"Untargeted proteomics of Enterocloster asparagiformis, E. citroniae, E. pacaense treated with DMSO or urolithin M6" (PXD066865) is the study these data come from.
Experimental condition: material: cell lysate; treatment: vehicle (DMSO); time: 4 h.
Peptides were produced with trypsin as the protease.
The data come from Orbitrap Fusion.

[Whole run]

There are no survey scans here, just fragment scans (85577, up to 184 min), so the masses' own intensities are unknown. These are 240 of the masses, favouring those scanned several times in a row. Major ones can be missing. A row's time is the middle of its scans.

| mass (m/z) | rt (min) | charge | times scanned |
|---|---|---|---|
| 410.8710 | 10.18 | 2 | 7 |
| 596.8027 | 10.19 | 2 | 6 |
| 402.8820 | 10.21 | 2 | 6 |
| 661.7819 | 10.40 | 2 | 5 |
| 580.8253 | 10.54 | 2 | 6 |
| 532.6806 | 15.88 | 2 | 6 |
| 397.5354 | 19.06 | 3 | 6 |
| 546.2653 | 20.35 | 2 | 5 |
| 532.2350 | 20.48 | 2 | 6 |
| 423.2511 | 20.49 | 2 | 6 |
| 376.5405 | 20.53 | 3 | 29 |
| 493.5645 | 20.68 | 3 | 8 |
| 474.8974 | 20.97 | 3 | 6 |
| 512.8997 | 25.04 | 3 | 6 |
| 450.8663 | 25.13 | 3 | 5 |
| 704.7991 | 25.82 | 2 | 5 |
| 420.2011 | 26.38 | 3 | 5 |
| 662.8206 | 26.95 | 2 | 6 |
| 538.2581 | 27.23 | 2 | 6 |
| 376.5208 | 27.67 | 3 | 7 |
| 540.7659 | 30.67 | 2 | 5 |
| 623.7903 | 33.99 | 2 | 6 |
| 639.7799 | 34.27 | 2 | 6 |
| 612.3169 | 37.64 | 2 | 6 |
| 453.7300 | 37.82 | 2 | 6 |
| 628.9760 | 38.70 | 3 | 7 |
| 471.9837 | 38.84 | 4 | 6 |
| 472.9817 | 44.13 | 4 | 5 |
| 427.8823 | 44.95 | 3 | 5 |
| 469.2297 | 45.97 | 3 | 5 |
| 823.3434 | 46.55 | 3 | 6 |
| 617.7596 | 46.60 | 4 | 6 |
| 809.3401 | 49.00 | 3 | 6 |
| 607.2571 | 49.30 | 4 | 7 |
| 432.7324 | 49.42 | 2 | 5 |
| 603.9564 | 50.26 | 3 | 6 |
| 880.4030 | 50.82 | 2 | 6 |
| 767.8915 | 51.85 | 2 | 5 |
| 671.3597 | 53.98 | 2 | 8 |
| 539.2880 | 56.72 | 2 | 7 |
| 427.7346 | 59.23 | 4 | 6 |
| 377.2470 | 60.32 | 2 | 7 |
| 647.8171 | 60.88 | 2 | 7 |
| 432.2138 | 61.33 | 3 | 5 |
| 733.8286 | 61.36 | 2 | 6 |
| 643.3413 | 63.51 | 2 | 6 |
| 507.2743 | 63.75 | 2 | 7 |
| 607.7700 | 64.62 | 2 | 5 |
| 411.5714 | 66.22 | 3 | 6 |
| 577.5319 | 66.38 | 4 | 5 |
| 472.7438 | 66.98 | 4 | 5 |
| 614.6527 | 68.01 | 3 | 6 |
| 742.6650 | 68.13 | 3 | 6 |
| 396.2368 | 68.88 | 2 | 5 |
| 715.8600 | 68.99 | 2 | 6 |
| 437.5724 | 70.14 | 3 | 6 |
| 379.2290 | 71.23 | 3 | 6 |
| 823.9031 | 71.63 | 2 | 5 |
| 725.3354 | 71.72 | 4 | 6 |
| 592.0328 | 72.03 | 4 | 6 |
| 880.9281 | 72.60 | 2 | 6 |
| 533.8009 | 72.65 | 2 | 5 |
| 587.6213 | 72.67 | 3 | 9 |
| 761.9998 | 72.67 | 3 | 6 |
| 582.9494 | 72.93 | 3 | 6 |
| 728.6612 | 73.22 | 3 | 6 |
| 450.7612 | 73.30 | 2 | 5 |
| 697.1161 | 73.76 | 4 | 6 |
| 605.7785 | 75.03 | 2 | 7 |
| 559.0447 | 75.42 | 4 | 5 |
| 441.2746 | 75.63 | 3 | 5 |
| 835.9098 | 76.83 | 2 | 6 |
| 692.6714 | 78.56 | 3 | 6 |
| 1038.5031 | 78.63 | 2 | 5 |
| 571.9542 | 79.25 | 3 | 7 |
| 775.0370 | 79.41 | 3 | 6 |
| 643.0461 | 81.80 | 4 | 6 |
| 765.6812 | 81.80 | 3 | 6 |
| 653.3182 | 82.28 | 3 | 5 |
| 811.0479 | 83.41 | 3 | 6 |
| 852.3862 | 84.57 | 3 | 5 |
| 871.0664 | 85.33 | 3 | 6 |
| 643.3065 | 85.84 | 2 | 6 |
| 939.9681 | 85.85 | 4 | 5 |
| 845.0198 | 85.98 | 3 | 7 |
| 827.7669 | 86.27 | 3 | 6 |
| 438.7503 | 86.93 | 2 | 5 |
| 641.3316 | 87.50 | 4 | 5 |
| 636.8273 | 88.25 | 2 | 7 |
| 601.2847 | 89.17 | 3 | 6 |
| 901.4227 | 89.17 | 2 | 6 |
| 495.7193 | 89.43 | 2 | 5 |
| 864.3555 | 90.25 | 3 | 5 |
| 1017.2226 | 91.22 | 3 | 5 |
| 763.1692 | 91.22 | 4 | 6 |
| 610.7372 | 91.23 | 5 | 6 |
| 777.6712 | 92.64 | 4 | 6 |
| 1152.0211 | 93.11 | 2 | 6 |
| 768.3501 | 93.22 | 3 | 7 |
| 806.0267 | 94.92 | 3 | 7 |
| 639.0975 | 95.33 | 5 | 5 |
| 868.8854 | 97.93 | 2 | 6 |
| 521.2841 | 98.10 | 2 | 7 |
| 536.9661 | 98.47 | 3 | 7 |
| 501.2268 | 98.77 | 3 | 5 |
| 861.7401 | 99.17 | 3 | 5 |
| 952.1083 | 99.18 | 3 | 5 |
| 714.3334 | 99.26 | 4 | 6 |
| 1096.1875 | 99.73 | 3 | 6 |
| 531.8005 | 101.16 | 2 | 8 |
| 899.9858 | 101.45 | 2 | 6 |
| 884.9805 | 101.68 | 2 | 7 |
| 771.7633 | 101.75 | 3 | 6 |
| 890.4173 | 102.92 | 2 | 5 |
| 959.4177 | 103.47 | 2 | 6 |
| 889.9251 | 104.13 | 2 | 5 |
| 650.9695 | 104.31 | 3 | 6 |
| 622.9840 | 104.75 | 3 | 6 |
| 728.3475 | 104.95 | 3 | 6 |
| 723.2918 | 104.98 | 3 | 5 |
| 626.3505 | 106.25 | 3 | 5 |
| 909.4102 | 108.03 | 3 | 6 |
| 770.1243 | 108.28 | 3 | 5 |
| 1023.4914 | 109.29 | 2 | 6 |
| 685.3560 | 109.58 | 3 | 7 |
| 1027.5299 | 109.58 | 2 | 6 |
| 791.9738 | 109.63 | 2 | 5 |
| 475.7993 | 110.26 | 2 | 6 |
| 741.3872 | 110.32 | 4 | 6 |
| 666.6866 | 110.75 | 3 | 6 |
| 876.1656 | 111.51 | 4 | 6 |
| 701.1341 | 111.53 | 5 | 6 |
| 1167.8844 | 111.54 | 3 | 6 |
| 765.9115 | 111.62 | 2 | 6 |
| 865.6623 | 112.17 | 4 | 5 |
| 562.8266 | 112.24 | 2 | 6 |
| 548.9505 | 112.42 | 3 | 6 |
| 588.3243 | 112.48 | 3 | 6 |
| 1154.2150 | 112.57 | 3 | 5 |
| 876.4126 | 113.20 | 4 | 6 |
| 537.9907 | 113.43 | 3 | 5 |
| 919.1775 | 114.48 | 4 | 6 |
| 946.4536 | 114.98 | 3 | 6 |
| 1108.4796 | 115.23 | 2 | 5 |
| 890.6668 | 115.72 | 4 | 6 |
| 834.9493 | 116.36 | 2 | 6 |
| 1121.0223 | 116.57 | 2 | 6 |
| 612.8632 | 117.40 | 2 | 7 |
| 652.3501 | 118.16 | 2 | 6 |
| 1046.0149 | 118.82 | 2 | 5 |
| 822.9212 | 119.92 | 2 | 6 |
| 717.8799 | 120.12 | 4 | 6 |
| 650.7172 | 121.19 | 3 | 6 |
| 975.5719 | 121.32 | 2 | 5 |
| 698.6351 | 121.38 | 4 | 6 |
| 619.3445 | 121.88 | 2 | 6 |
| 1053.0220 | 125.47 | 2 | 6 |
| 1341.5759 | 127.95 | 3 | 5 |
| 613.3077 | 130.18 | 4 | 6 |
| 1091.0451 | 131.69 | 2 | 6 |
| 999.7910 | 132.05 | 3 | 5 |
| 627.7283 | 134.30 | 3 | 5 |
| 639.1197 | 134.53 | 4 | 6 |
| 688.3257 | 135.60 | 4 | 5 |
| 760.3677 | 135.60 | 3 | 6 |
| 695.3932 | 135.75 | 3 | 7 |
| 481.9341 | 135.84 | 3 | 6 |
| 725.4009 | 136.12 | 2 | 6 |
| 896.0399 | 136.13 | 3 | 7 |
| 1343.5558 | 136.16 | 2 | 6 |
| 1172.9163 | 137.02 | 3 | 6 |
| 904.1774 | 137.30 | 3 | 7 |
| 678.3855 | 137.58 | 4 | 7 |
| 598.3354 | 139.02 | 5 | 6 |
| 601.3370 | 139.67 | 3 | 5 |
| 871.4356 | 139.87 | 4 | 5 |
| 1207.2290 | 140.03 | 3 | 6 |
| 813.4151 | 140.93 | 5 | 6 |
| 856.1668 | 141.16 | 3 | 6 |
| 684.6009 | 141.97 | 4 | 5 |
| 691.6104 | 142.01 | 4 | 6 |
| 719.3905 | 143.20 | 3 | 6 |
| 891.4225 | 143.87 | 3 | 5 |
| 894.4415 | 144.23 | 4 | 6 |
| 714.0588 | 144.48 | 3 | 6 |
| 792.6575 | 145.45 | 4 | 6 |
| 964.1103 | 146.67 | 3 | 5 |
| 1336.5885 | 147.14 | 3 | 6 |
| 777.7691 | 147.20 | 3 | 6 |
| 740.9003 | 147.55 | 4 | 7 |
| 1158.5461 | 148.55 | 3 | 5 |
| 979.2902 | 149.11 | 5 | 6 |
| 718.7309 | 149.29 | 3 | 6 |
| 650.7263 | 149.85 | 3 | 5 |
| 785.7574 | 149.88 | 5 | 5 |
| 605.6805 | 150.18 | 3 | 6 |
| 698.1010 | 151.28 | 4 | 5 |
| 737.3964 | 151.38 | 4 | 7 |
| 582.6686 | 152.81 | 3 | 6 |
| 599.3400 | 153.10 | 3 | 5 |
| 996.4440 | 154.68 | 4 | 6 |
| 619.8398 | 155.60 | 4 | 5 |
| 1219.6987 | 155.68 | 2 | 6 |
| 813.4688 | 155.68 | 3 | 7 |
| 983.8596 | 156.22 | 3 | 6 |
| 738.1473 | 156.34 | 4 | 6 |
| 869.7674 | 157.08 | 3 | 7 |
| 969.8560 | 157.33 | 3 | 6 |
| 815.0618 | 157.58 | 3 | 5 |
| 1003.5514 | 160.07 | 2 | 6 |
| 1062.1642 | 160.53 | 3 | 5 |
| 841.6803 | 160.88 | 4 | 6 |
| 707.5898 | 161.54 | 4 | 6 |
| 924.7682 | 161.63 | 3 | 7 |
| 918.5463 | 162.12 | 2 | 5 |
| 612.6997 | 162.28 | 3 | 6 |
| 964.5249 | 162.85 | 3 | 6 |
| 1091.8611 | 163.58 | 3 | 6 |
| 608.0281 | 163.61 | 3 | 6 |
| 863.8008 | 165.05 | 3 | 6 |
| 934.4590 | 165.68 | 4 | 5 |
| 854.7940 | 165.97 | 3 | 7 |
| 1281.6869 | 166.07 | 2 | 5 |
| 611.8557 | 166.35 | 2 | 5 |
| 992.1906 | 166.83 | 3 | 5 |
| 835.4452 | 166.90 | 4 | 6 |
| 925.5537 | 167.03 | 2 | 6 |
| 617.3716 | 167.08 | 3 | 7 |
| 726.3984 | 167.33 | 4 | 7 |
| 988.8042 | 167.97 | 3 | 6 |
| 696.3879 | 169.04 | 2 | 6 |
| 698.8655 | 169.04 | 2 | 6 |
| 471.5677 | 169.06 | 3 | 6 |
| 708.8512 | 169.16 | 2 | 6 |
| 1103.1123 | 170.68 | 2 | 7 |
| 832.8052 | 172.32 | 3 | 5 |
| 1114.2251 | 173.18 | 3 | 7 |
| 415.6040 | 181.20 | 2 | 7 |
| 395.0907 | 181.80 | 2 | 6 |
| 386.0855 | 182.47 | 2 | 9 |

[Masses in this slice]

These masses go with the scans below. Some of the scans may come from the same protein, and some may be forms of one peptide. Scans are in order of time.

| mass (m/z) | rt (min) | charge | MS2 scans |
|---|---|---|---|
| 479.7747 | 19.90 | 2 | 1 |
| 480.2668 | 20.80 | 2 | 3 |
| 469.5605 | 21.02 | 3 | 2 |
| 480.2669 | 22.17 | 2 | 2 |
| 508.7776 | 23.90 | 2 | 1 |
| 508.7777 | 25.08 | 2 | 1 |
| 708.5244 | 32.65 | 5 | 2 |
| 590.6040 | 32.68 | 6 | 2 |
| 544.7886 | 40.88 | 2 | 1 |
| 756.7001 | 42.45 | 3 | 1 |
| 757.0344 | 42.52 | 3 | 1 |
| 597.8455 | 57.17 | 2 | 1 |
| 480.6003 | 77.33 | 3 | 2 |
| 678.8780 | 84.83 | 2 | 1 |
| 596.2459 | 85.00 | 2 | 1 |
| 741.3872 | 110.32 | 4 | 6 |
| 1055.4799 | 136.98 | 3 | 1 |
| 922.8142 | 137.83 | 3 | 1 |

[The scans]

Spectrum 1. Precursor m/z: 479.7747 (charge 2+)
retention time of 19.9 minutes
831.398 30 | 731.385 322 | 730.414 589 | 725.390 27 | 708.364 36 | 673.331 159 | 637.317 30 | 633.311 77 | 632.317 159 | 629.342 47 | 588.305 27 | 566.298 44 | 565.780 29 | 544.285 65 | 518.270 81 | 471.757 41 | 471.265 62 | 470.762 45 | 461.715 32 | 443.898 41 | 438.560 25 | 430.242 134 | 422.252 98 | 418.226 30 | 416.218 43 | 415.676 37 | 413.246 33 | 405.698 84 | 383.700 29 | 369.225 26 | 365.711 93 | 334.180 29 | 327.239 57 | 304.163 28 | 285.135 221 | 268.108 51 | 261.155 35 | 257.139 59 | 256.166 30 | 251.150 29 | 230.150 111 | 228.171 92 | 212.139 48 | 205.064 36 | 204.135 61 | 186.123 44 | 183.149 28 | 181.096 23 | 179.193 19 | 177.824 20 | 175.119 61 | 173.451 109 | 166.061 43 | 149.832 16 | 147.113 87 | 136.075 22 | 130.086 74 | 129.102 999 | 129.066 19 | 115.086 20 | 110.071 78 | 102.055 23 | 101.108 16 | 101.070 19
Best match: VKVNGGTQR (confidence 0.75); alternatively none of these (confidence 0.25)
Peaks accounted for: y1 = 175.119; y5 = 518.270; y6 = 632.317; y7 = 731.385; y8^2+ = 430.242; b2 = 228.171; b3 = 327.239; b4-H2O^2+ = 212.139; precursor-H2O^2+ = 470.762; precursor-NH3^2+ = 471.265; imm(Q) = 101.070; imm(K) = 101.108

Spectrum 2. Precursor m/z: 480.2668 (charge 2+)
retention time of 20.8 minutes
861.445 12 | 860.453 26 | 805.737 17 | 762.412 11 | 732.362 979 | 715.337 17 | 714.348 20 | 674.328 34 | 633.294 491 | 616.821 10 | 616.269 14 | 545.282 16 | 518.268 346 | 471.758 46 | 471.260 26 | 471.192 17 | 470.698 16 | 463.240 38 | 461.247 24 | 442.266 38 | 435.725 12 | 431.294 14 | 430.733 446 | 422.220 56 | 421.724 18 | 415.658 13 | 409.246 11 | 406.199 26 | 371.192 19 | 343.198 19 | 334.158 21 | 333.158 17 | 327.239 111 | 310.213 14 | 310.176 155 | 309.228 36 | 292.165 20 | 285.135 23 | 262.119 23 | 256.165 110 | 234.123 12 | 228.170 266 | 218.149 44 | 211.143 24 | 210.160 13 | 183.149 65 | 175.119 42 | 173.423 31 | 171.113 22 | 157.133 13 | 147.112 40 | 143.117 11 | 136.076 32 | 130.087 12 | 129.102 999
Best match: VKVN(+0.98)GGTQR (confidence 0.99)
Peaks accounted for: y1 = 175.119; y4 = 461.247; y5 = 518.268; y6 = 633.294; y7 = 732.362; y8 = 860.453; y8^2+ = 430.733; b2 = 228.170; b3 = 327.239; b4 = 442.266; y6-NH3 = 616.269; y7-H2O = 714.348; y7-NH3 = 715.337; y8-H2O^2+ = 421.724; y8-NH3^2+ = 422.220; b2-H2O = 210.160; b2-NH3 = 211.143; b3-H2O = 309.228; b3-NH3 = 310.213; precursor-H2O^2+ = 471.260; precursor-NH3^2+ = 471.758; int KVN(+0.98) = 343.198

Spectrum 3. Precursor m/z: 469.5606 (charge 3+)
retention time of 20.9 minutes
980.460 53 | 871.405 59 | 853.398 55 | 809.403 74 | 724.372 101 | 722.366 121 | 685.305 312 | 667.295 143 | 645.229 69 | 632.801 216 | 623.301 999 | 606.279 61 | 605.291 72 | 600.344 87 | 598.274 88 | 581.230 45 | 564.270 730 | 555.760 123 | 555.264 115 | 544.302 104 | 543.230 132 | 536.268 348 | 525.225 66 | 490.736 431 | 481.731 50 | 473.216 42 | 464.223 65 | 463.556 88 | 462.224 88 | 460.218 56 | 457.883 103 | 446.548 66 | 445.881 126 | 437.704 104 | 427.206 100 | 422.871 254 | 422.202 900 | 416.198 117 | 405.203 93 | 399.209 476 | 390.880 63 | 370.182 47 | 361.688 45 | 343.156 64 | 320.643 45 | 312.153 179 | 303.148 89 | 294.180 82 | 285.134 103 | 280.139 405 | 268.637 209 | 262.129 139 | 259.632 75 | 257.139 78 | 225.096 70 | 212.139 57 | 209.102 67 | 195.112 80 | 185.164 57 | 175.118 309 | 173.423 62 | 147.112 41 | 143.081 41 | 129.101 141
Best match: AAHFGNSVSHSHR (confidence 0.99)
Peaks accounted for: y1 = 175.118; y3 = 399.209; y4 = 536.268; y4^2+ = 268.637; y5 = 623.301; y5^2+ = 312.153; y6 = 722.366; y6^2+ = 361.688; y7 = 809.403; y7^2+ = 405.203; y8^2+ = 462.224; y9 = 980.460; y9^2+ = 490.736; y10^2+ = 564.270; y11^2+ = 632.801; y11^3+ = 422.202; y12^3+ = 445.881; b2 = 143.081; b3 = 280.139; b4 = 427.206; b6 = 598.274; b7 = 685.305; b7^2+ = 343.156; b9 = 871.405; y4-H2O^2+ = 259.632; y5-H2O = 605.291; y5-NH3 = 606.279; y5-H2O^2+ = 303.148; y9-H2O^2+ = 481.731; y10-H2O^2+ = 555.264; y10-NH3^2+ = 555.760; b3-H2O = 262.129; b7-H2O = 667.295; b9-H2O = 853.398; precursor-H2O^3+ = 463.556; int AH = 209.102; int SH = 225.096; int HF-CO = 257.139; int HF = 285.134

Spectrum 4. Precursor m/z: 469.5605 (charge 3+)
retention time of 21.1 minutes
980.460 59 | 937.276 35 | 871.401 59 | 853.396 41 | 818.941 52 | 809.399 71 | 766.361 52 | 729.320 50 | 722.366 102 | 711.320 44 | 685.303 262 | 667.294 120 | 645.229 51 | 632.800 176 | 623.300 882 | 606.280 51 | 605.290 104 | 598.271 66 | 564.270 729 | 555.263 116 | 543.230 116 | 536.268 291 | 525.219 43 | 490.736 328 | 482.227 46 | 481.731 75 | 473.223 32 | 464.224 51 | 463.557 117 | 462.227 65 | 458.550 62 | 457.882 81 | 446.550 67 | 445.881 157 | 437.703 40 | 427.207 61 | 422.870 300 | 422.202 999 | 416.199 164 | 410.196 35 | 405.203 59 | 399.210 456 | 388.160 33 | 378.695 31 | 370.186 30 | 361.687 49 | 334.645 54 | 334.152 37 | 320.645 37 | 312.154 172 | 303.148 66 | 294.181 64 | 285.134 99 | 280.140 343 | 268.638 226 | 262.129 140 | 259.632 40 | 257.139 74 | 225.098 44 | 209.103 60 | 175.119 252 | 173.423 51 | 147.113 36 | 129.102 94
The same precursor as scan 3 and at about the same time. Shared peaks include scan 3's y7^2+, y8^2+, y9, y9^2+, y10^2+, y11^2+, y11^3+ and y12^3+.
Best match: AAHFGNSVSHSHR (confidence 0.99)
Peaks accounted for: y1 = 175.119; y3 = 399.210; y4 = 536.268; y4^2+ = 268.638; y5 = 623.300; y5^2+ = 312.154; y6 = 722.366; y6^2+ = 361.687; y7 = 809.399; y7^2+ = 405.203; y8^2+ = 462.227; y9 = 980.460; y9^2+ = 490.736; y10^2+ = 564.270; y11^2+ = 632.800; y11^3+ = 422.202; y12^3+ = 445.881; b3 = 280.140; b4 = 427.207; b6 = 598.271; b7 = 685.303; b9 = 871.401; y4-H2O^2+ = 259.632; y5-H2O = 605.290; y5-H2O^2+ = 303.148; y9-H2O^2+ = 481.731; y9-NH3^2+ = 482.227; y10-H2O^2+ = 555.263; b3-H2O = 262.129; b7-H2O = 667.294; b7-H2O^2+ = 334.152; b7-NH3^2+ = 334.645; b8-H2O = 766.361; b9-H2O = 853.396; precursor-H2O^3+ = 463.557; int AH = 209.103; int SH = 225.098; int HF-CO = 257.139; int HF = 285.134

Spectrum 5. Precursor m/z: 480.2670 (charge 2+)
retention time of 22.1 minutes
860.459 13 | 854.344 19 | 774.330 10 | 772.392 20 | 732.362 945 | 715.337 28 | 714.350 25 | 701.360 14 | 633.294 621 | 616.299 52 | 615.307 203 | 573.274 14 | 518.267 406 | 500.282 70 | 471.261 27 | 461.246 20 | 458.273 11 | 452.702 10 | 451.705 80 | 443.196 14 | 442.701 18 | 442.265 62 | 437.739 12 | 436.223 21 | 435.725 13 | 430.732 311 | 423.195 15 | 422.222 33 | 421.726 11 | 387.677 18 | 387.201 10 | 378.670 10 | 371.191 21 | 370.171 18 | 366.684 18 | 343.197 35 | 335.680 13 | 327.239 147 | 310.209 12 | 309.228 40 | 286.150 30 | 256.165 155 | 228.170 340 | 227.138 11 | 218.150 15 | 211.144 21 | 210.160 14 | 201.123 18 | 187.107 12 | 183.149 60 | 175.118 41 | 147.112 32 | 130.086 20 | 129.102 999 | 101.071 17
The same precursor as scan 2. Recurring here: scan 2's b4, y1, y4, y5, y6, y7, y8 and y8^2+.
Best match: VKVN(+0.98)GGTQR (confidence 0.99)
Peaks accounted for: y1 = 175.118; y4 = 461.246; y5 = 518.267; y6 = 633.294; y7 = 732.362; y7^2+ = 366.684; y8 = 860.459; y8^2+ = 430.732; b2 = 228.170; b3 = 327.239; b4 = 442.265; y2-NH3 = 286.150; y3-NH3 = 387.201; y7-H2O = 714.350; y7-NH3 = 715.337; y8-H2O^2+ = 421.726; y8-NH3^2+ = 422.222; b2-H2O = 210.160; b2-NH3 = 211.144; b3-H2O = 309.228; b3-NH3 = 310.209; precursor-H2O^2+ = 471.261; int KVN(+0.98) = 343.197; imm(Q) = 101.071

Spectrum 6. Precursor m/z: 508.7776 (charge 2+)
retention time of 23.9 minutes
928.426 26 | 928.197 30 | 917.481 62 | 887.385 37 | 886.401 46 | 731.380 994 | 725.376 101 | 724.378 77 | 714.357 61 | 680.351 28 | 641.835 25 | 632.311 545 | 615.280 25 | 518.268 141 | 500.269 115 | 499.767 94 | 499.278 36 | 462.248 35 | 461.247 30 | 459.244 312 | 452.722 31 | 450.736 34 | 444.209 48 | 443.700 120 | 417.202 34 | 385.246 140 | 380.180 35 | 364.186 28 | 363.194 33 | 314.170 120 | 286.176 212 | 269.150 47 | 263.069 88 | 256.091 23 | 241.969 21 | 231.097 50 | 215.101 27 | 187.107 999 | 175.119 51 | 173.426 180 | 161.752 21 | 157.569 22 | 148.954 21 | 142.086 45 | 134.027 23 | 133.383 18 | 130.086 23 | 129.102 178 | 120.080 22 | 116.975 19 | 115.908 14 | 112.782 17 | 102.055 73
Against scan 5, this peptide measures about 57.02 Da heavier. Shared peaks include scan 5's y1, y4 and y5. Shifted by that mass, divided by the ion's charge: that scan's y8 to 917.481, y8^2+ to 459.244.
Best match: VK(+58.01)VNGGTQR (confidence 0.75); alternatively none of these (confidence 0.25)
Peaks accounted for: y1 = 175.119; y4 = 461.247; y5 = 518.268; y6 = 632.311; y7 = 731.380; y8 = 917.481; y8^2+ = 459.244; b2 = 286.176; b3 = 385.246; y6-NH3 = 615.280; y7-NH3 = 714.357; b2-NH3 = 269.150; precursor-H2O^2+ = 499.767; precursor-NH3^2+ = 500.269

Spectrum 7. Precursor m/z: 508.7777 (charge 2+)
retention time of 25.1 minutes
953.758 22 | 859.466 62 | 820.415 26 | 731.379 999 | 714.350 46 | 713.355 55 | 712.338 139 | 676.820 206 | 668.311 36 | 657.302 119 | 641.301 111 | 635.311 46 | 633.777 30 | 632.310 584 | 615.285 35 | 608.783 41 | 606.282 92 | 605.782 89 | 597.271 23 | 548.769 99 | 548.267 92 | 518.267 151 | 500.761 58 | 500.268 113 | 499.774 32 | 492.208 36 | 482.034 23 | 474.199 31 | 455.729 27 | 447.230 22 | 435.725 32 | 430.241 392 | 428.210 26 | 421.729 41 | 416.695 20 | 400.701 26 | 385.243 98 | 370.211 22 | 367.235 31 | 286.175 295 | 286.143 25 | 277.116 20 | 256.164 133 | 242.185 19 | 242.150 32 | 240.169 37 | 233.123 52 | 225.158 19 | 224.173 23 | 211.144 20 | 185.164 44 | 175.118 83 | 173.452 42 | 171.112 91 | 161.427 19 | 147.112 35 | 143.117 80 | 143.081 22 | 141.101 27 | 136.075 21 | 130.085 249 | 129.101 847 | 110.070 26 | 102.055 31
Best match: no peptide assigned

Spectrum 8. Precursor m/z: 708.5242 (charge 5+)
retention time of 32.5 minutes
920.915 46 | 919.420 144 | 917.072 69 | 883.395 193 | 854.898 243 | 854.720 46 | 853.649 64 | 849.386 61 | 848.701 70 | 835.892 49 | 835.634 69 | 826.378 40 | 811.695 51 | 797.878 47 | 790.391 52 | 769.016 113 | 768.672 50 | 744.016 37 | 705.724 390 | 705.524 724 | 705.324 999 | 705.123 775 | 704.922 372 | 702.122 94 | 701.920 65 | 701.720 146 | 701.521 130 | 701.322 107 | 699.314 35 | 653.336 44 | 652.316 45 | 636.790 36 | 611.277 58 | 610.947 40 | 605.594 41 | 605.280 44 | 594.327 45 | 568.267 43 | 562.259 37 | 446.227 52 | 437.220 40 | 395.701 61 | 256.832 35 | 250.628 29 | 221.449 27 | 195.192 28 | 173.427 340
Best match: EAARPQHTSQEGQGSHEGGYQGNRPQGGYQGNR (confidence 0.90)
Peaks accounted for: y12^2+ = 652.316; y14^2+ = 797.878; y16^2+ = 854.898; y17^2+ = 919.420; y22^3+ = 768.672; y23^3+ = 811.695; y25^3+ = 883.395; y26^3+ = 917.072; b6 = 653.336; b7 = 790.391; b7^2+ = 395.701; b8^2+ = 446.227; b17^3+ = 610.947; b8-H2O^2+ = 437.220; precursor-H2O^5+ = 704.922; precursor-NH3^5+ = 705.123; b17^3+ iso1 = 611.277; precursor-NH3^5+ iso1 = 705.324; precursor-NH3^5+ iso2 = 705.524; precursor-NH3^5+ iso3 = 705.724

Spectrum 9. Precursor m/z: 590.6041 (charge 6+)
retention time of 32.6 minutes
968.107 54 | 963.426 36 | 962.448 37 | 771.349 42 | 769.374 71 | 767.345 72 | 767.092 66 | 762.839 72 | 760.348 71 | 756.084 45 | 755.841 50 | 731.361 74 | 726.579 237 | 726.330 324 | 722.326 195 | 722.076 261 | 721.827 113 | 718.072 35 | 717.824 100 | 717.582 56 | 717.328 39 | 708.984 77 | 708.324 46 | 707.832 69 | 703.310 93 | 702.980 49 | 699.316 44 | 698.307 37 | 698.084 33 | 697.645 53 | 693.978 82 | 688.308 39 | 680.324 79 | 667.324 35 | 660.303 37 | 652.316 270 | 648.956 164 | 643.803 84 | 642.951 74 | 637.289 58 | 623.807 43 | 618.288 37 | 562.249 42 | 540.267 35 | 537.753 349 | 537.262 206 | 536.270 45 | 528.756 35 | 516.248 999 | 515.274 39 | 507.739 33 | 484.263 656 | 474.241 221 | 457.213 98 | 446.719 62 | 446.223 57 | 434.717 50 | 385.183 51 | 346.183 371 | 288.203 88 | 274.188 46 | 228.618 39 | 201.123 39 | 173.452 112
Best match: EAARPQHTSQEGQGSHEGGYQGNRPQGGYQGNR (confidence 0.90)
Peaks accounted for: y3 = 346.183; y4 = 474.241; y11^2+ = 623.807; y12^2+ = 652.316; b8^2+ = 446.223; b11^2+ = 618.288; b19^3+ = 648.956; b20^3+ = 703.310; b28^3+ = 968.107; y4-NH3 = 457.213; y12-NH3^2+ = 643.803; y13-NH3^2+ = 707.832

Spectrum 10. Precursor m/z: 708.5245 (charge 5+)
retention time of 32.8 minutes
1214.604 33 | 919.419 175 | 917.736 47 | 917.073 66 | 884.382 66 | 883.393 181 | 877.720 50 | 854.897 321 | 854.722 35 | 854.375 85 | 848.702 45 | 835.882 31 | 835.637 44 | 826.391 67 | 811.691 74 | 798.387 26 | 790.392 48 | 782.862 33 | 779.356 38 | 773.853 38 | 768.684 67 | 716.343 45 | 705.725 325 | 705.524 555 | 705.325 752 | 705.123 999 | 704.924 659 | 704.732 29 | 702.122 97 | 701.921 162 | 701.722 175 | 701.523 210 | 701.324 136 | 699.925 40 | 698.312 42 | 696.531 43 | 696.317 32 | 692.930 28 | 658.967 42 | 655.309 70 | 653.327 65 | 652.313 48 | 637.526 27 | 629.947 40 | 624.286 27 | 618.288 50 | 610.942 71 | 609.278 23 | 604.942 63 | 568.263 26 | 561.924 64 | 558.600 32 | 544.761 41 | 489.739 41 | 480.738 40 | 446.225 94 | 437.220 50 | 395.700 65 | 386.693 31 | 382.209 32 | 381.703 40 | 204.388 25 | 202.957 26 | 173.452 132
The same precursor as scan 8 and at about the same time. The peaks in common include that scan's b17^3+, y12^2+, y16^2+, y17^2+, y22^3+, y23^3+, y25^3+ and y26^3+.
Best match: EAARPQHTSQEGQGSHEGGYQGNRPQGGYQGNR (confidence 0.90)
Peaks accounted for: y12^2+ = 652.313; y13^2+ = 716.343; y15^2+ = 826.391; y16^2+ = 854.897; y17^2+ = 919.419; y18^3+ = 658.967; y22^3+ = 768.684; y23^3+ = 811.691; y24^3+ = 854.375; y25^3+ = 883.393; y26^3+ = 917.073; b6 = 653.327; b7 = 790.392; b7^2+ = 395.700; b8^2+ = 446.225; b9^2+ = 489.739; b11^2+ = 618.288; b15^2+ = 782.862; b17^3+ = 610.942; b18^3+ = 629.947; b7-H2O^2+ = 386.693; b8-H2O^2+ = 437.220; b9-H2O^2+ = 480.738; b10-H2O^2+ = 544.761; b11-H2O^2+ = 609.278; b15-H2O^2+ = 773.853; precursor-H2O^5+ = 704.924; precursor-NH3^5+ = 705.123; precursor-NH3^5+ iso1 = 705.325; precursor-NH3^5+ iso2 = 705.524; precursor-NH3^5+ iso3 = 705.725

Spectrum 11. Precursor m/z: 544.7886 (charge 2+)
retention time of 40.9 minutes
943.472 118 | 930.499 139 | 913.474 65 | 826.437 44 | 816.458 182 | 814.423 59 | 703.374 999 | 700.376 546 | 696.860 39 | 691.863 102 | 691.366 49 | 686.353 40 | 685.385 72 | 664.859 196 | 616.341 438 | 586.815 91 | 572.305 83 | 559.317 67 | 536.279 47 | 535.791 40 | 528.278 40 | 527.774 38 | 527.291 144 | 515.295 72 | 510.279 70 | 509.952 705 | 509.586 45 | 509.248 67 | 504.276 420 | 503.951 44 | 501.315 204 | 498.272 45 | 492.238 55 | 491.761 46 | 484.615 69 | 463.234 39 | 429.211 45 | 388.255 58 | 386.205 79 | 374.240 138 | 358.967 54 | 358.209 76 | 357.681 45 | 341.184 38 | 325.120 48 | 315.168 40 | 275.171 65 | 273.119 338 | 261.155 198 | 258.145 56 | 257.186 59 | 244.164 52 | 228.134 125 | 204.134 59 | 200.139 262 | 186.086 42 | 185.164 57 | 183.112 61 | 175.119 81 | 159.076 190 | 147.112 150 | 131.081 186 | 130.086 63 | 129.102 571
Best match: SANLSGGNLQK (confidence 0.99)
Peaks accounted for: y1 = 147.112; y2 = 275.171; y3 = 388.255; y5 = 559.317; y6 = 616.341; y7 = 703.374; y8 = 816.458; y9 = 930.499; b2 = 159.076; b3 = 273.119; b4 = 386.205; y1-H2O = 129.102; y1-NH3 = 130.086; y2-NH3 = 258.145; y7-NH3 = 686.353; y9-NH3 = 913.474; a2 = 131.081; a4 = 358.209; precursor-NH3^2+ = 536.279; int NLS = 315.168

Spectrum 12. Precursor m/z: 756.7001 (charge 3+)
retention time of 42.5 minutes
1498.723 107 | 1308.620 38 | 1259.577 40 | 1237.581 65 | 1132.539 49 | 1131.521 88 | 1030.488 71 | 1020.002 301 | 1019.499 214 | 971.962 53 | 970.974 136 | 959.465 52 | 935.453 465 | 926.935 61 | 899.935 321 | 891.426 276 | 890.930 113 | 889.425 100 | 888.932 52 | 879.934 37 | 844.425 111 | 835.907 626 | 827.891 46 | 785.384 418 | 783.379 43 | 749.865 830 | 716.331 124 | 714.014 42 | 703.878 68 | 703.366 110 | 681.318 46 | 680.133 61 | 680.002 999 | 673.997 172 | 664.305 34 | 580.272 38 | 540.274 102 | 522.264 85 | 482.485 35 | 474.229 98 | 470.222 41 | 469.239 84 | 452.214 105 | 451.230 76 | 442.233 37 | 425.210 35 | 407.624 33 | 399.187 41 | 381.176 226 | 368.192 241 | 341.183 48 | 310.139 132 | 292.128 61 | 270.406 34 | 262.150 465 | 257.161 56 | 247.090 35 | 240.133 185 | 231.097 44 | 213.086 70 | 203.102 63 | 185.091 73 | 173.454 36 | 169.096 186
Best match: ETPAAQTAPAAQTADKGNAPDSR (confidence 0.99)
Peaks accounted for: y2 = 262.150; y4 = 474.229; y7 = 716.331; y8 = 844.425; y10 = 1030.488; y15 = 1498.723; y15^2+ = 749.865; y16^2+ = 785.384; y17^2+ = 835.907; y18^2+ = 899.935; y19^2+ = 935.453; y20^2+ = 970.974; y21^2+ = 1019.499; y21^3+ = 680.002; b2 = 231.097; b4 = 399.187; b5 = 470.222; y18-H2O^2+ = 890.930; y18-NH3^2+ = 891.426; y19-NH3^2+ = 926.935; b2-H2O = 213.086; b3-H2O = 310.139; b4-H2O = 381.176; b5-H2O = 452.214; b6-H2O = 580.272; b7-H2O = 681.318; b19-H2O^2+ = 888.932; b19-NH3^2+ = 889.425; a2 = 203.102; int PA = 169.096; int PAA = 240.133; int TPAA = 341.183; int PAAQ = 368.192; int PAAQT = 469.239; int PAAQTA = 540.274; y21^2+ iso1 = 1020.002

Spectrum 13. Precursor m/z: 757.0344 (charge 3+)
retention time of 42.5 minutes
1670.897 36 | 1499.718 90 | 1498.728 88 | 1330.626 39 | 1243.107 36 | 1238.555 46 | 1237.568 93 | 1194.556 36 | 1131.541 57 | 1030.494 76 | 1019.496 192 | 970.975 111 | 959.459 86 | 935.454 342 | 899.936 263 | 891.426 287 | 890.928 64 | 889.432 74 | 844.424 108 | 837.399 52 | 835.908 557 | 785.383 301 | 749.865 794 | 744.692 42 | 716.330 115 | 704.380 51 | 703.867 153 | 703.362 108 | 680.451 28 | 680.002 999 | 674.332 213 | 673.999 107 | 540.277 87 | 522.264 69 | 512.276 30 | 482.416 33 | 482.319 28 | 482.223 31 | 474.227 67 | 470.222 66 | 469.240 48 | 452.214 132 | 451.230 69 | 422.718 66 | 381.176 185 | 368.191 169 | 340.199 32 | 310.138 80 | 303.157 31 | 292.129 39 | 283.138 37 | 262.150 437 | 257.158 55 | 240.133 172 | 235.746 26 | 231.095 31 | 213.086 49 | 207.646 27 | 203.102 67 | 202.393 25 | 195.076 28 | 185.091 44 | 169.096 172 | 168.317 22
Best match: ETPAAQTAPAAQTADKGNAPDSR at M+1 (confidence 0.99)
Peaks accounted for: y2 = 262.150; y4 = 474.227; y7 = 716.330; y8 = 844.424; y8^2+ = 422.718; y9 = 959.459; y10 = 1030.494; y11 = 1131.541; y13 = 1330.626; y15 = 1498.728; y15^2+ = 749.865; y16^2+ = 785.383; y17^2+ = 835.908; y18^2+ = 899.936; y19^2+ = 935.454; y20^2+ = 970.975; y21^2+ = 1019.496; y21^3+ = 680.002; b2 = 231.095; b5 = 470.222; y18-H2O^2+ = 890.928; y18-NH3^2+ = 891.426; b2-H2O = 213.086; b3-H2O = 310.138; b4-H2O = 381.176; b5-H2O = 452.214; b19-NH3^2+ = 889.432; a2 = 203.102; int PA = 169.096; int PAA = 240.133; int NAP = 283.138; int PAAQ = 368.191; int PAAQT = 469.240; int PAAQTA = 540.277

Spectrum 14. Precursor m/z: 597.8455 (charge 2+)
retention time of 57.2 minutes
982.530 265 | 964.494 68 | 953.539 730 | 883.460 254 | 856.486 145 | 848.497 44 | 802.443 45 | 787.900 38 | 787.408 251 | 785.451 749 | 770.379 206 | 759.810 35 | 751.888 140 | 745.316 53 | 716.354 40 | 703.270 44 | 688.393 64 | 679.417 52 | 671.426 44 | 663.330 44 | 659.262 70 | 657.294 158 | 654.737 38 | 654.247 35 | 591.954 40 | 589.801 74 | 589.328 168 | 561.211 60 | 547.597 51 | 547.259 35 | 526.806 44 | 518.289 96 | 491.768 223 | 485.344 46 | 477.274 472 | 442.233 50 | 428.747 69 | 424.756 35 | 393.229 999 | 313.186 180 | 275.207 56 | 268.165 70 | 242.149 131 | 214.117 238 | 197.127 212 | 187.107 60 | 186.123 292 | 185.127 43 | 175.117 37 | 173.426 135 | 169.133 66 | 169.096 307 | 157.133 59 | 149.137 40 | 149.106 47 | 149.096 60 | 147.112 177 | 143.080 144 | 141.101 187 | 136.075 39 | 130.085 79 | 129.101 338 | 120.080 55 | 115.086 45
Best match: AAVPAPVAGNTVK (confidence 0.99)
Peaks accounted for: y1 = 147.112; y5 = 518.289; y6 = 589.328; y7 = 688.393; y8 = 785.451; y8^2+ = 393.229; y9 = 856.486; y9^2+ = 428.747; y10 = 953.539; y10^2+ = 477.274; y11^2+ = 526.806; b2 = 143.080; b3 = 242.149; y1-H2O = 129.101; y1-NH3 = 130.085; a2 = 115.086; int PA-CO = 141.101; int PA = 169.096; int VP-CO = 169.133; int VP = 197.127; int AVP = 268.165

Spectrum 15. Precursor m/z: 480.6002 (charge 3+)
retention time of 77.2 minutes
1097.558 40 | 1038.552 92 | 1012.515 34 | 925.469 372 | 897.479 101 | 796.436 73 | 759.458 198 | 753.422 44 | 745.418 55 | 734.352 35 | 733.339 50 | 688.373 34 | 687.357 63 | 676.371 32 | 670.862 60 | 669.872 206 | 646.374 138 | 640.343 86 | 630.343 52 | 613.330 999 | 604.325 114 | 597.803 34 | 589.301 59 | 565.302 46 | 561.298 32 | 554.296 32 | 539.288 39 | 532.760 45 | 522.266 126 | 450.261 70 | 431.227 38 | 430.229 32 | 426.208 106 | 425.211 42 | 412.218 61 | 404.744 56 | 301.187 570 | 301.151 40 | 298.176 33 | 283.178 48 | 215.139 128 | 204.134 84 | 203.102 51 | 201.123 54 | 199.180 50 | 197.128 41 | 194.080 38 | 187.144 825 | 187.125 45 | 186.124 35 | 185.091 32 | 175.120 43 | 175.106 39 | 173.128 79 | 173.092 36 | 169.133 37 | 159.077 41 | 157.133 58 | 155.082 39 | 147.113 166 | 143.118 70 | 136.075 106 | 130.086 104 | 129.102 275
Best match: TLGRPDLGSLEPGK (confidence 0.99)
Peaks accounted for: y1 = 147.113; y2 = 204.134; y3 = 301.187; y4 = 430.229; y6 = 630.343; y12^2+ = 613.330; y13^2+ = 669.872; b2 = 215.139; b6 = 640.343; b7 = 753.422; b9 = 897.479; y1-H2O = 129.102; y1-NH3 = 130.086; y2-H2O = 186.124; y3-H2O = 283.178; y4-H2O = 412.218; y12-H2O^2+ = 604.325; b2-H2O = 197.128; b11-H2O^2+ = 561.298; a2 = 187.144; int PG = 155.082; int SL-CO = 173.128; int SL = 201.123; int GRPD = 426.208

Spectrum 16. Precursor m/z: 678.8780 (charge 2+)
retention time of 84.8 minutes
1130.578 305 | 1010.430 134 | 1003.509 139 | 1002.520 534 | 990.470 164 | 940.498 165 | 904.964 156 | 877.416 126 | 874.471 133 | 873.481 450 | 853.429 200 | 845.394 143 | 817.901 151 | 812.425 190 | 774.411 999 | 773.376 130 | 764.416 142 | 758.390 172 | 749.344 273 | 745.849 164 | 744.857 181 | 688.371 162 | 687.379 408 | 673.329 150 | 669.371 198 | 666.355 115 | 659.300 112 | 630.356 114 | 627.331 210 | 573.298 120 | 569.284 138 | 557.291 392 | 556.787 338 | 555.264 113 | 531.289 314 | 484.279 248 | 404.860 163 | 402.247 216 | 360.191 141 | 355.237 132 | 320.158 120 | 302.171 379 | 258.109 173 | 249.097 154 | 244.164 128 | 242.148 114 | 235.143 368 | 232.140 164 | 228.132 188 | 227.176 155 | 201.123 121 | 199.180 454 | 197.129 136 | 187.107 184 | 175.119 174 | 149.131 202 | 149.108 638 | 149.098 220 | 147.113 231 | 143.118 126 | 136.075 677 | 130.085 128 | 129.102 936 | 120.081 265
Best match: LIQEVSGVEGIGR (confidence 0.99)
Peaks accounted for: y1 = 175.119; y2 = 232.140; y4 = 402.247; y5 = 531.289; y6 = 630.356; y7 = 687.379; y8 = 774.411; y9 = 873.481; y10 = 1002.520; y11 = 1130.578; b2 = 227.176; b3 = 355.237; b4 = 484.279; y7-H2O = 669.371; y11-H2O^2+ = 556.787; a2 = 199.180; int GIG = 228.132; y11-H2O^2+ iso1 = 557.291

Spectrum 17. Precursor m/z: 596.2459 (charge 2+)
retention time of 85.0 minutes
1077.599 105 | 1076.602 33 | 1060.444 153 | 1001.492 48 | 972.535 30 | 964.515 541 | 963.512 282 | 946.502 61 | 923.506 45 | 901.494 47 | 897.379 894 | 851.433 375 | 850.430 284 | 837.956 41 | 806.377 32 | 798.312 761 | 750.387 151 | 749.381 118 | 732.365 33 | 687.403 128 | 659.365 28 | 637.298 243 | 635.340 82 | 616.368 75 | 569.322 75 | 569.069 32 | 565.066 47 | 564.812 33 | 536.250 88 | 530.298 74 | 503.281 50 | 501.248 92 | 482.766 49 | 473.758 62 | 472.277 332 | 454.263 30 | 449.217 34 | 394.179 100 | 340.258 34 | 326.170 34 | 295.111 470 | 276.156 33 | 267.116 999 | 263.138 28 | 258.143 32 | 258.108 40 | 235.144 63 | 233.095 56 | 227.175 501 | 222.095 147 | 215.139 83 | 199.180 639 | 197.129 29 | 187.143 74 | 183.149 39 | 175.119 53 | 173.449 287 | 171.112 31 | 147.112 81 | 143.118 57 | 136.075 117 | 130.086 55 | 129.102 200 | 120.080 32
Best match: MYVC[+58.0055]TSC[+58.0055]LR (confidence 0.90)
Peaks accounted for: y1 = 175.119; y3 = 449.217; y4 = 536.250; y5 = 637.298; y6 = 798.312; y7 = 897.379; y8 = 1060.444; b2 = 295.111; b3 = 394.179; a2 = 267.116; imm(Y) = 136.075
Likely co-fragmented peptide: ILLTNYPVEK/2 at m/z 595.34, with y1 = 147.112; b2 = 227.175; y2 = 276.156; b3 = 340.258; y4 = 472.277; y5 = 635.340; y6 = 749.381; y7 = 850.430; y8 = 963.512; y9 = 1076.602

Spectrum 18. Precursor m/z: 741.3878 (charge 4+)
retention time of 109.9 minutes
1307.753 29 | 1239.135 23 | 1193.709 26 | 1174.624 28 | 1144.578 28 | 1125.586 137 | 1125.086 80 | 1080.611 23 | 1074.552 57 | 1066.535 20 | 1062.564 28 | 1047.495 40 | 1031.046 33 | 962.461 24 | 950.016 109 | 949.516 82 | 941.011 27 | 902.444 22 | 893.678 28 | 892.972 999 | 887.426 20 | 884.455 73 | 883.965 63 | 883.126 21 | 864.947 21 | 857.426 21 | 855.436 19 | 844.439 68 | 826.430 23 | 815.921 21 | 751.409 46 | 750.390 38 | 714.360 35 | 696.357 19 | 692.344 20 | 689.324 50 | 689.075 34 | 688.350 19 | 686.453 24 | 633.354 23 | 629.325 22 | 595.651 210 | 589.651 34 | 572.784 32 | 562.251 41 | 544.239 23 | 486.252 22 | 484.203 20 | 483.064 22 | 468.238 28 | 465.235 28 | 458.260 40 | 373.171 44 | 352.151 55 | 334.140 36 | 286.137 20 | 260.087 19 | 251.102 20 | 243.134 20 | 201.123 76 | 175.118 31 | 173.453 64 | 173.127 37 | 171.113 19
Best match: no peptide assigned

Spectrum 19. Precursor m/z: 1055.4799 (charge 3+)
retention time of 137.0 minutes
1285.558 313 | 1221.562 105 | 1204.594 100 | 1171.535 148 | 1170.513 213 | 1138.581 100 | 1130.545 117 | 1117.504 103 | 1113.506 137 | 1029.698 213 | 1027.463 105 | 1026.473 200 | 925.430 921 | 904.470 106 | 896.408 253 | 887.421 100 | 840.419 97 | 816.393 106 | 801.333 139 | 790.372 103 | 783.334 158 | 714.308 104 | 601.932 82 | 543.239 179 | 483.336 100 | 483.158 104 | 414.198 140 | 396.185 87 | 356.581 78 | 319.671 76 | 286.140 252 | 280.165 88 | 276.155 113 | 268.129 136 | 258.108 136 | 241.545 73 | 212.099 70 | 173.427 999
Best match: none found

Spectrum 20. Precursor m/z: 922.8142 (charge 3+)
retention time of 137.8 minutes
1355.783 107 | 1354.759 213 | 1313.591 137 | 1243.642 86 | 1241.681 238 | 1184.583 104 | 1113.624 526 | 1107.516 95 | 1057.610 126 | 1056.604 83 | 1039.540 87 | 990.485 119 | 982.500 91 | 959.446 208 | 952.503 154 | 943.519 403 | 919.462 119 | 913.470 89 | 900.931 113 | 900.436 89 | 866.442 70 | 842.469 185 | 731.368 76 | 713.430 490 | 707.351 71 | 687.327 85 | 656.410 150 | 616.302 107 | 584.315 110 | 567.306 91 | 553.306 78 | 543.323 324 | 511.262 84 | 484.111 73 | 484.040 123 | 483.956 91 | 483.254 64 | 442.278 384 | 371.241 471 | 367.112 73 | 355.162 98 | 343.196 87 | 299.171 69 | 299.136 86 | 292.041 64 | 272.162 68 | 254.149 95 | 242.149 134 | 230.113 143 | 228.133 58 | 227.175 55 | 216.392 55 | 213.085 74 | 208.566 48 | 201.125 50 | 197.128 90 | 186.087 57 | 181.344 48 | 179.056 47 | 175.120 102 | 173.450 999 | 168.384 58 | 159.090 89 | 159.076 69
Best match: SAALSADAGNTPDAAVLQGLTEGLTAPVR (confidence 0.99)
Peaks accounted for: y1 = 175.120; y3 = 371.241; y4 = 442.278; y5 = 543.323; y5^2+ = 272.162; y6 = 656.410; y7 = 713.430; y8 = 842.469; y9 = 943.519; y10 = 1056.604; y11 = 1113.624; y12 = 1241.681; y13 = 1354.759; b2 = 159.076; b3 = 230.113; b4 = 343.196; b7 = 616.302; b8 = 687.327; b11 = 959.446; b15 = 1313.591; b6-H2O = 483.254; int QG = 186.087; int PV = 197.128; int LS = 201.125; int PD = 213.085; int LQ = 242.149; int LQG = 299.171; int PDAA = 355.162

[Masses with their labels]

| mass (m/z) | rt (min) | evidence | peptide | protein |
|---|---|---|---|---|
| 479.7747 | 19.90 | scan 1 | VKVNGGTQR (uncertain) | rpmB, if the peptide is right |
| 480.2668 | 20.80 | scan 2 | VKVN(+0.98)GGTQR | rpmB |
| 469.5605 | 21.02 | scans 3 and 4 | AAHFGNSVSHSHR | rpmB |
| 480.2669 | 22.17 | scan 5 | VKVN(+0.98)GGTQR | rpmB |
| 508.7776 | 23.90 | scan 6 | VK(+58.01)VNGGTQR (uncertain) | rpmB, if the peptide is right |
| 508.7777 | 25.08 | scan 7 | not assigned | - |
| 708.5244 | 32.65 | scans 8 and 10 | EAARPQHTSQEGQGSHEGGYQGNRPQGGYQGNR | infB |
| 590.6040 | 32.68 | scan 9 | EAARPQHTSQEGQGSHEGGYQGNRPQGGYQGNR | infB |
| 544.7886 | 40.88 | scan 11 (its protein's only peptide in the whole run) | SANLSGGNLQK | Simple sugar transport system ATP-binding protein (A0ABV2FUL0) (rests on one peptide) |
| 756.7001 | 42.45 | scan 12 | ETPAAQTAPAAQTADKGNAPDSR | infB |
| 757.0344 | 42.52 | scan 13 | ETPAAQTAPAAQTADKGNAPDSR at M+1 | infB |
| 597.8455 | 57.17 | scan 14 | AAVPAPVAGNTVK | yqeV |
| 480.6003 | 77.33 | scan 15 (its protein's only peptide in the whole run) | TLGRPDLGSLEPGK | Amidohydrolase (A0ABV1DAD5) (rests on one peptide) |
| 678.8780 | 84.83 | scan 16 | LIQEVSGVEGIGR | yqeV |
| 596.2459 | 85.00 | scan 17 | MYVC[+58.0055]TSC[+58.0055]LR | rpmB |
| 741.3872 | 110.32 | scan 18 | not assigned | - |
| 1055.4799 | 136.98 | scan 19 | not assigned | - |
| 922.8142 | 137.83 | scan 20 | SAALSADAGNTPDAAVLQGLTEGLTAPVR | yqeV |

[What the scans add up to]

- Scans 2, 3, 4, 5 and 17: 3 peptides of Large ribosomal subunit protein bL28 (rpmB, C0D0L9, [Clostridium] asparagiforme). These scans cover residues 10-22 and 37-54 of its 61 residues. Scans 1 and 6 may belong here too.
- Scans 8, 9, 10, 12 and 13: 2 peptides of Translation initiation factor IF-2 (infB, A0ABV1D8T9, Enterocloster hominis). These scans cover residues 177-232 of its 1033 residues.
- Scans 14, 16 and 20: 3 peptides of Threonylcarbamoyladenosine tRNA methylthiotransferase MtaB (yqeV, C0CX16, [Clostridium] asparagiforme). These scans cover residues 234-246 and 424-465 of its 491 residues.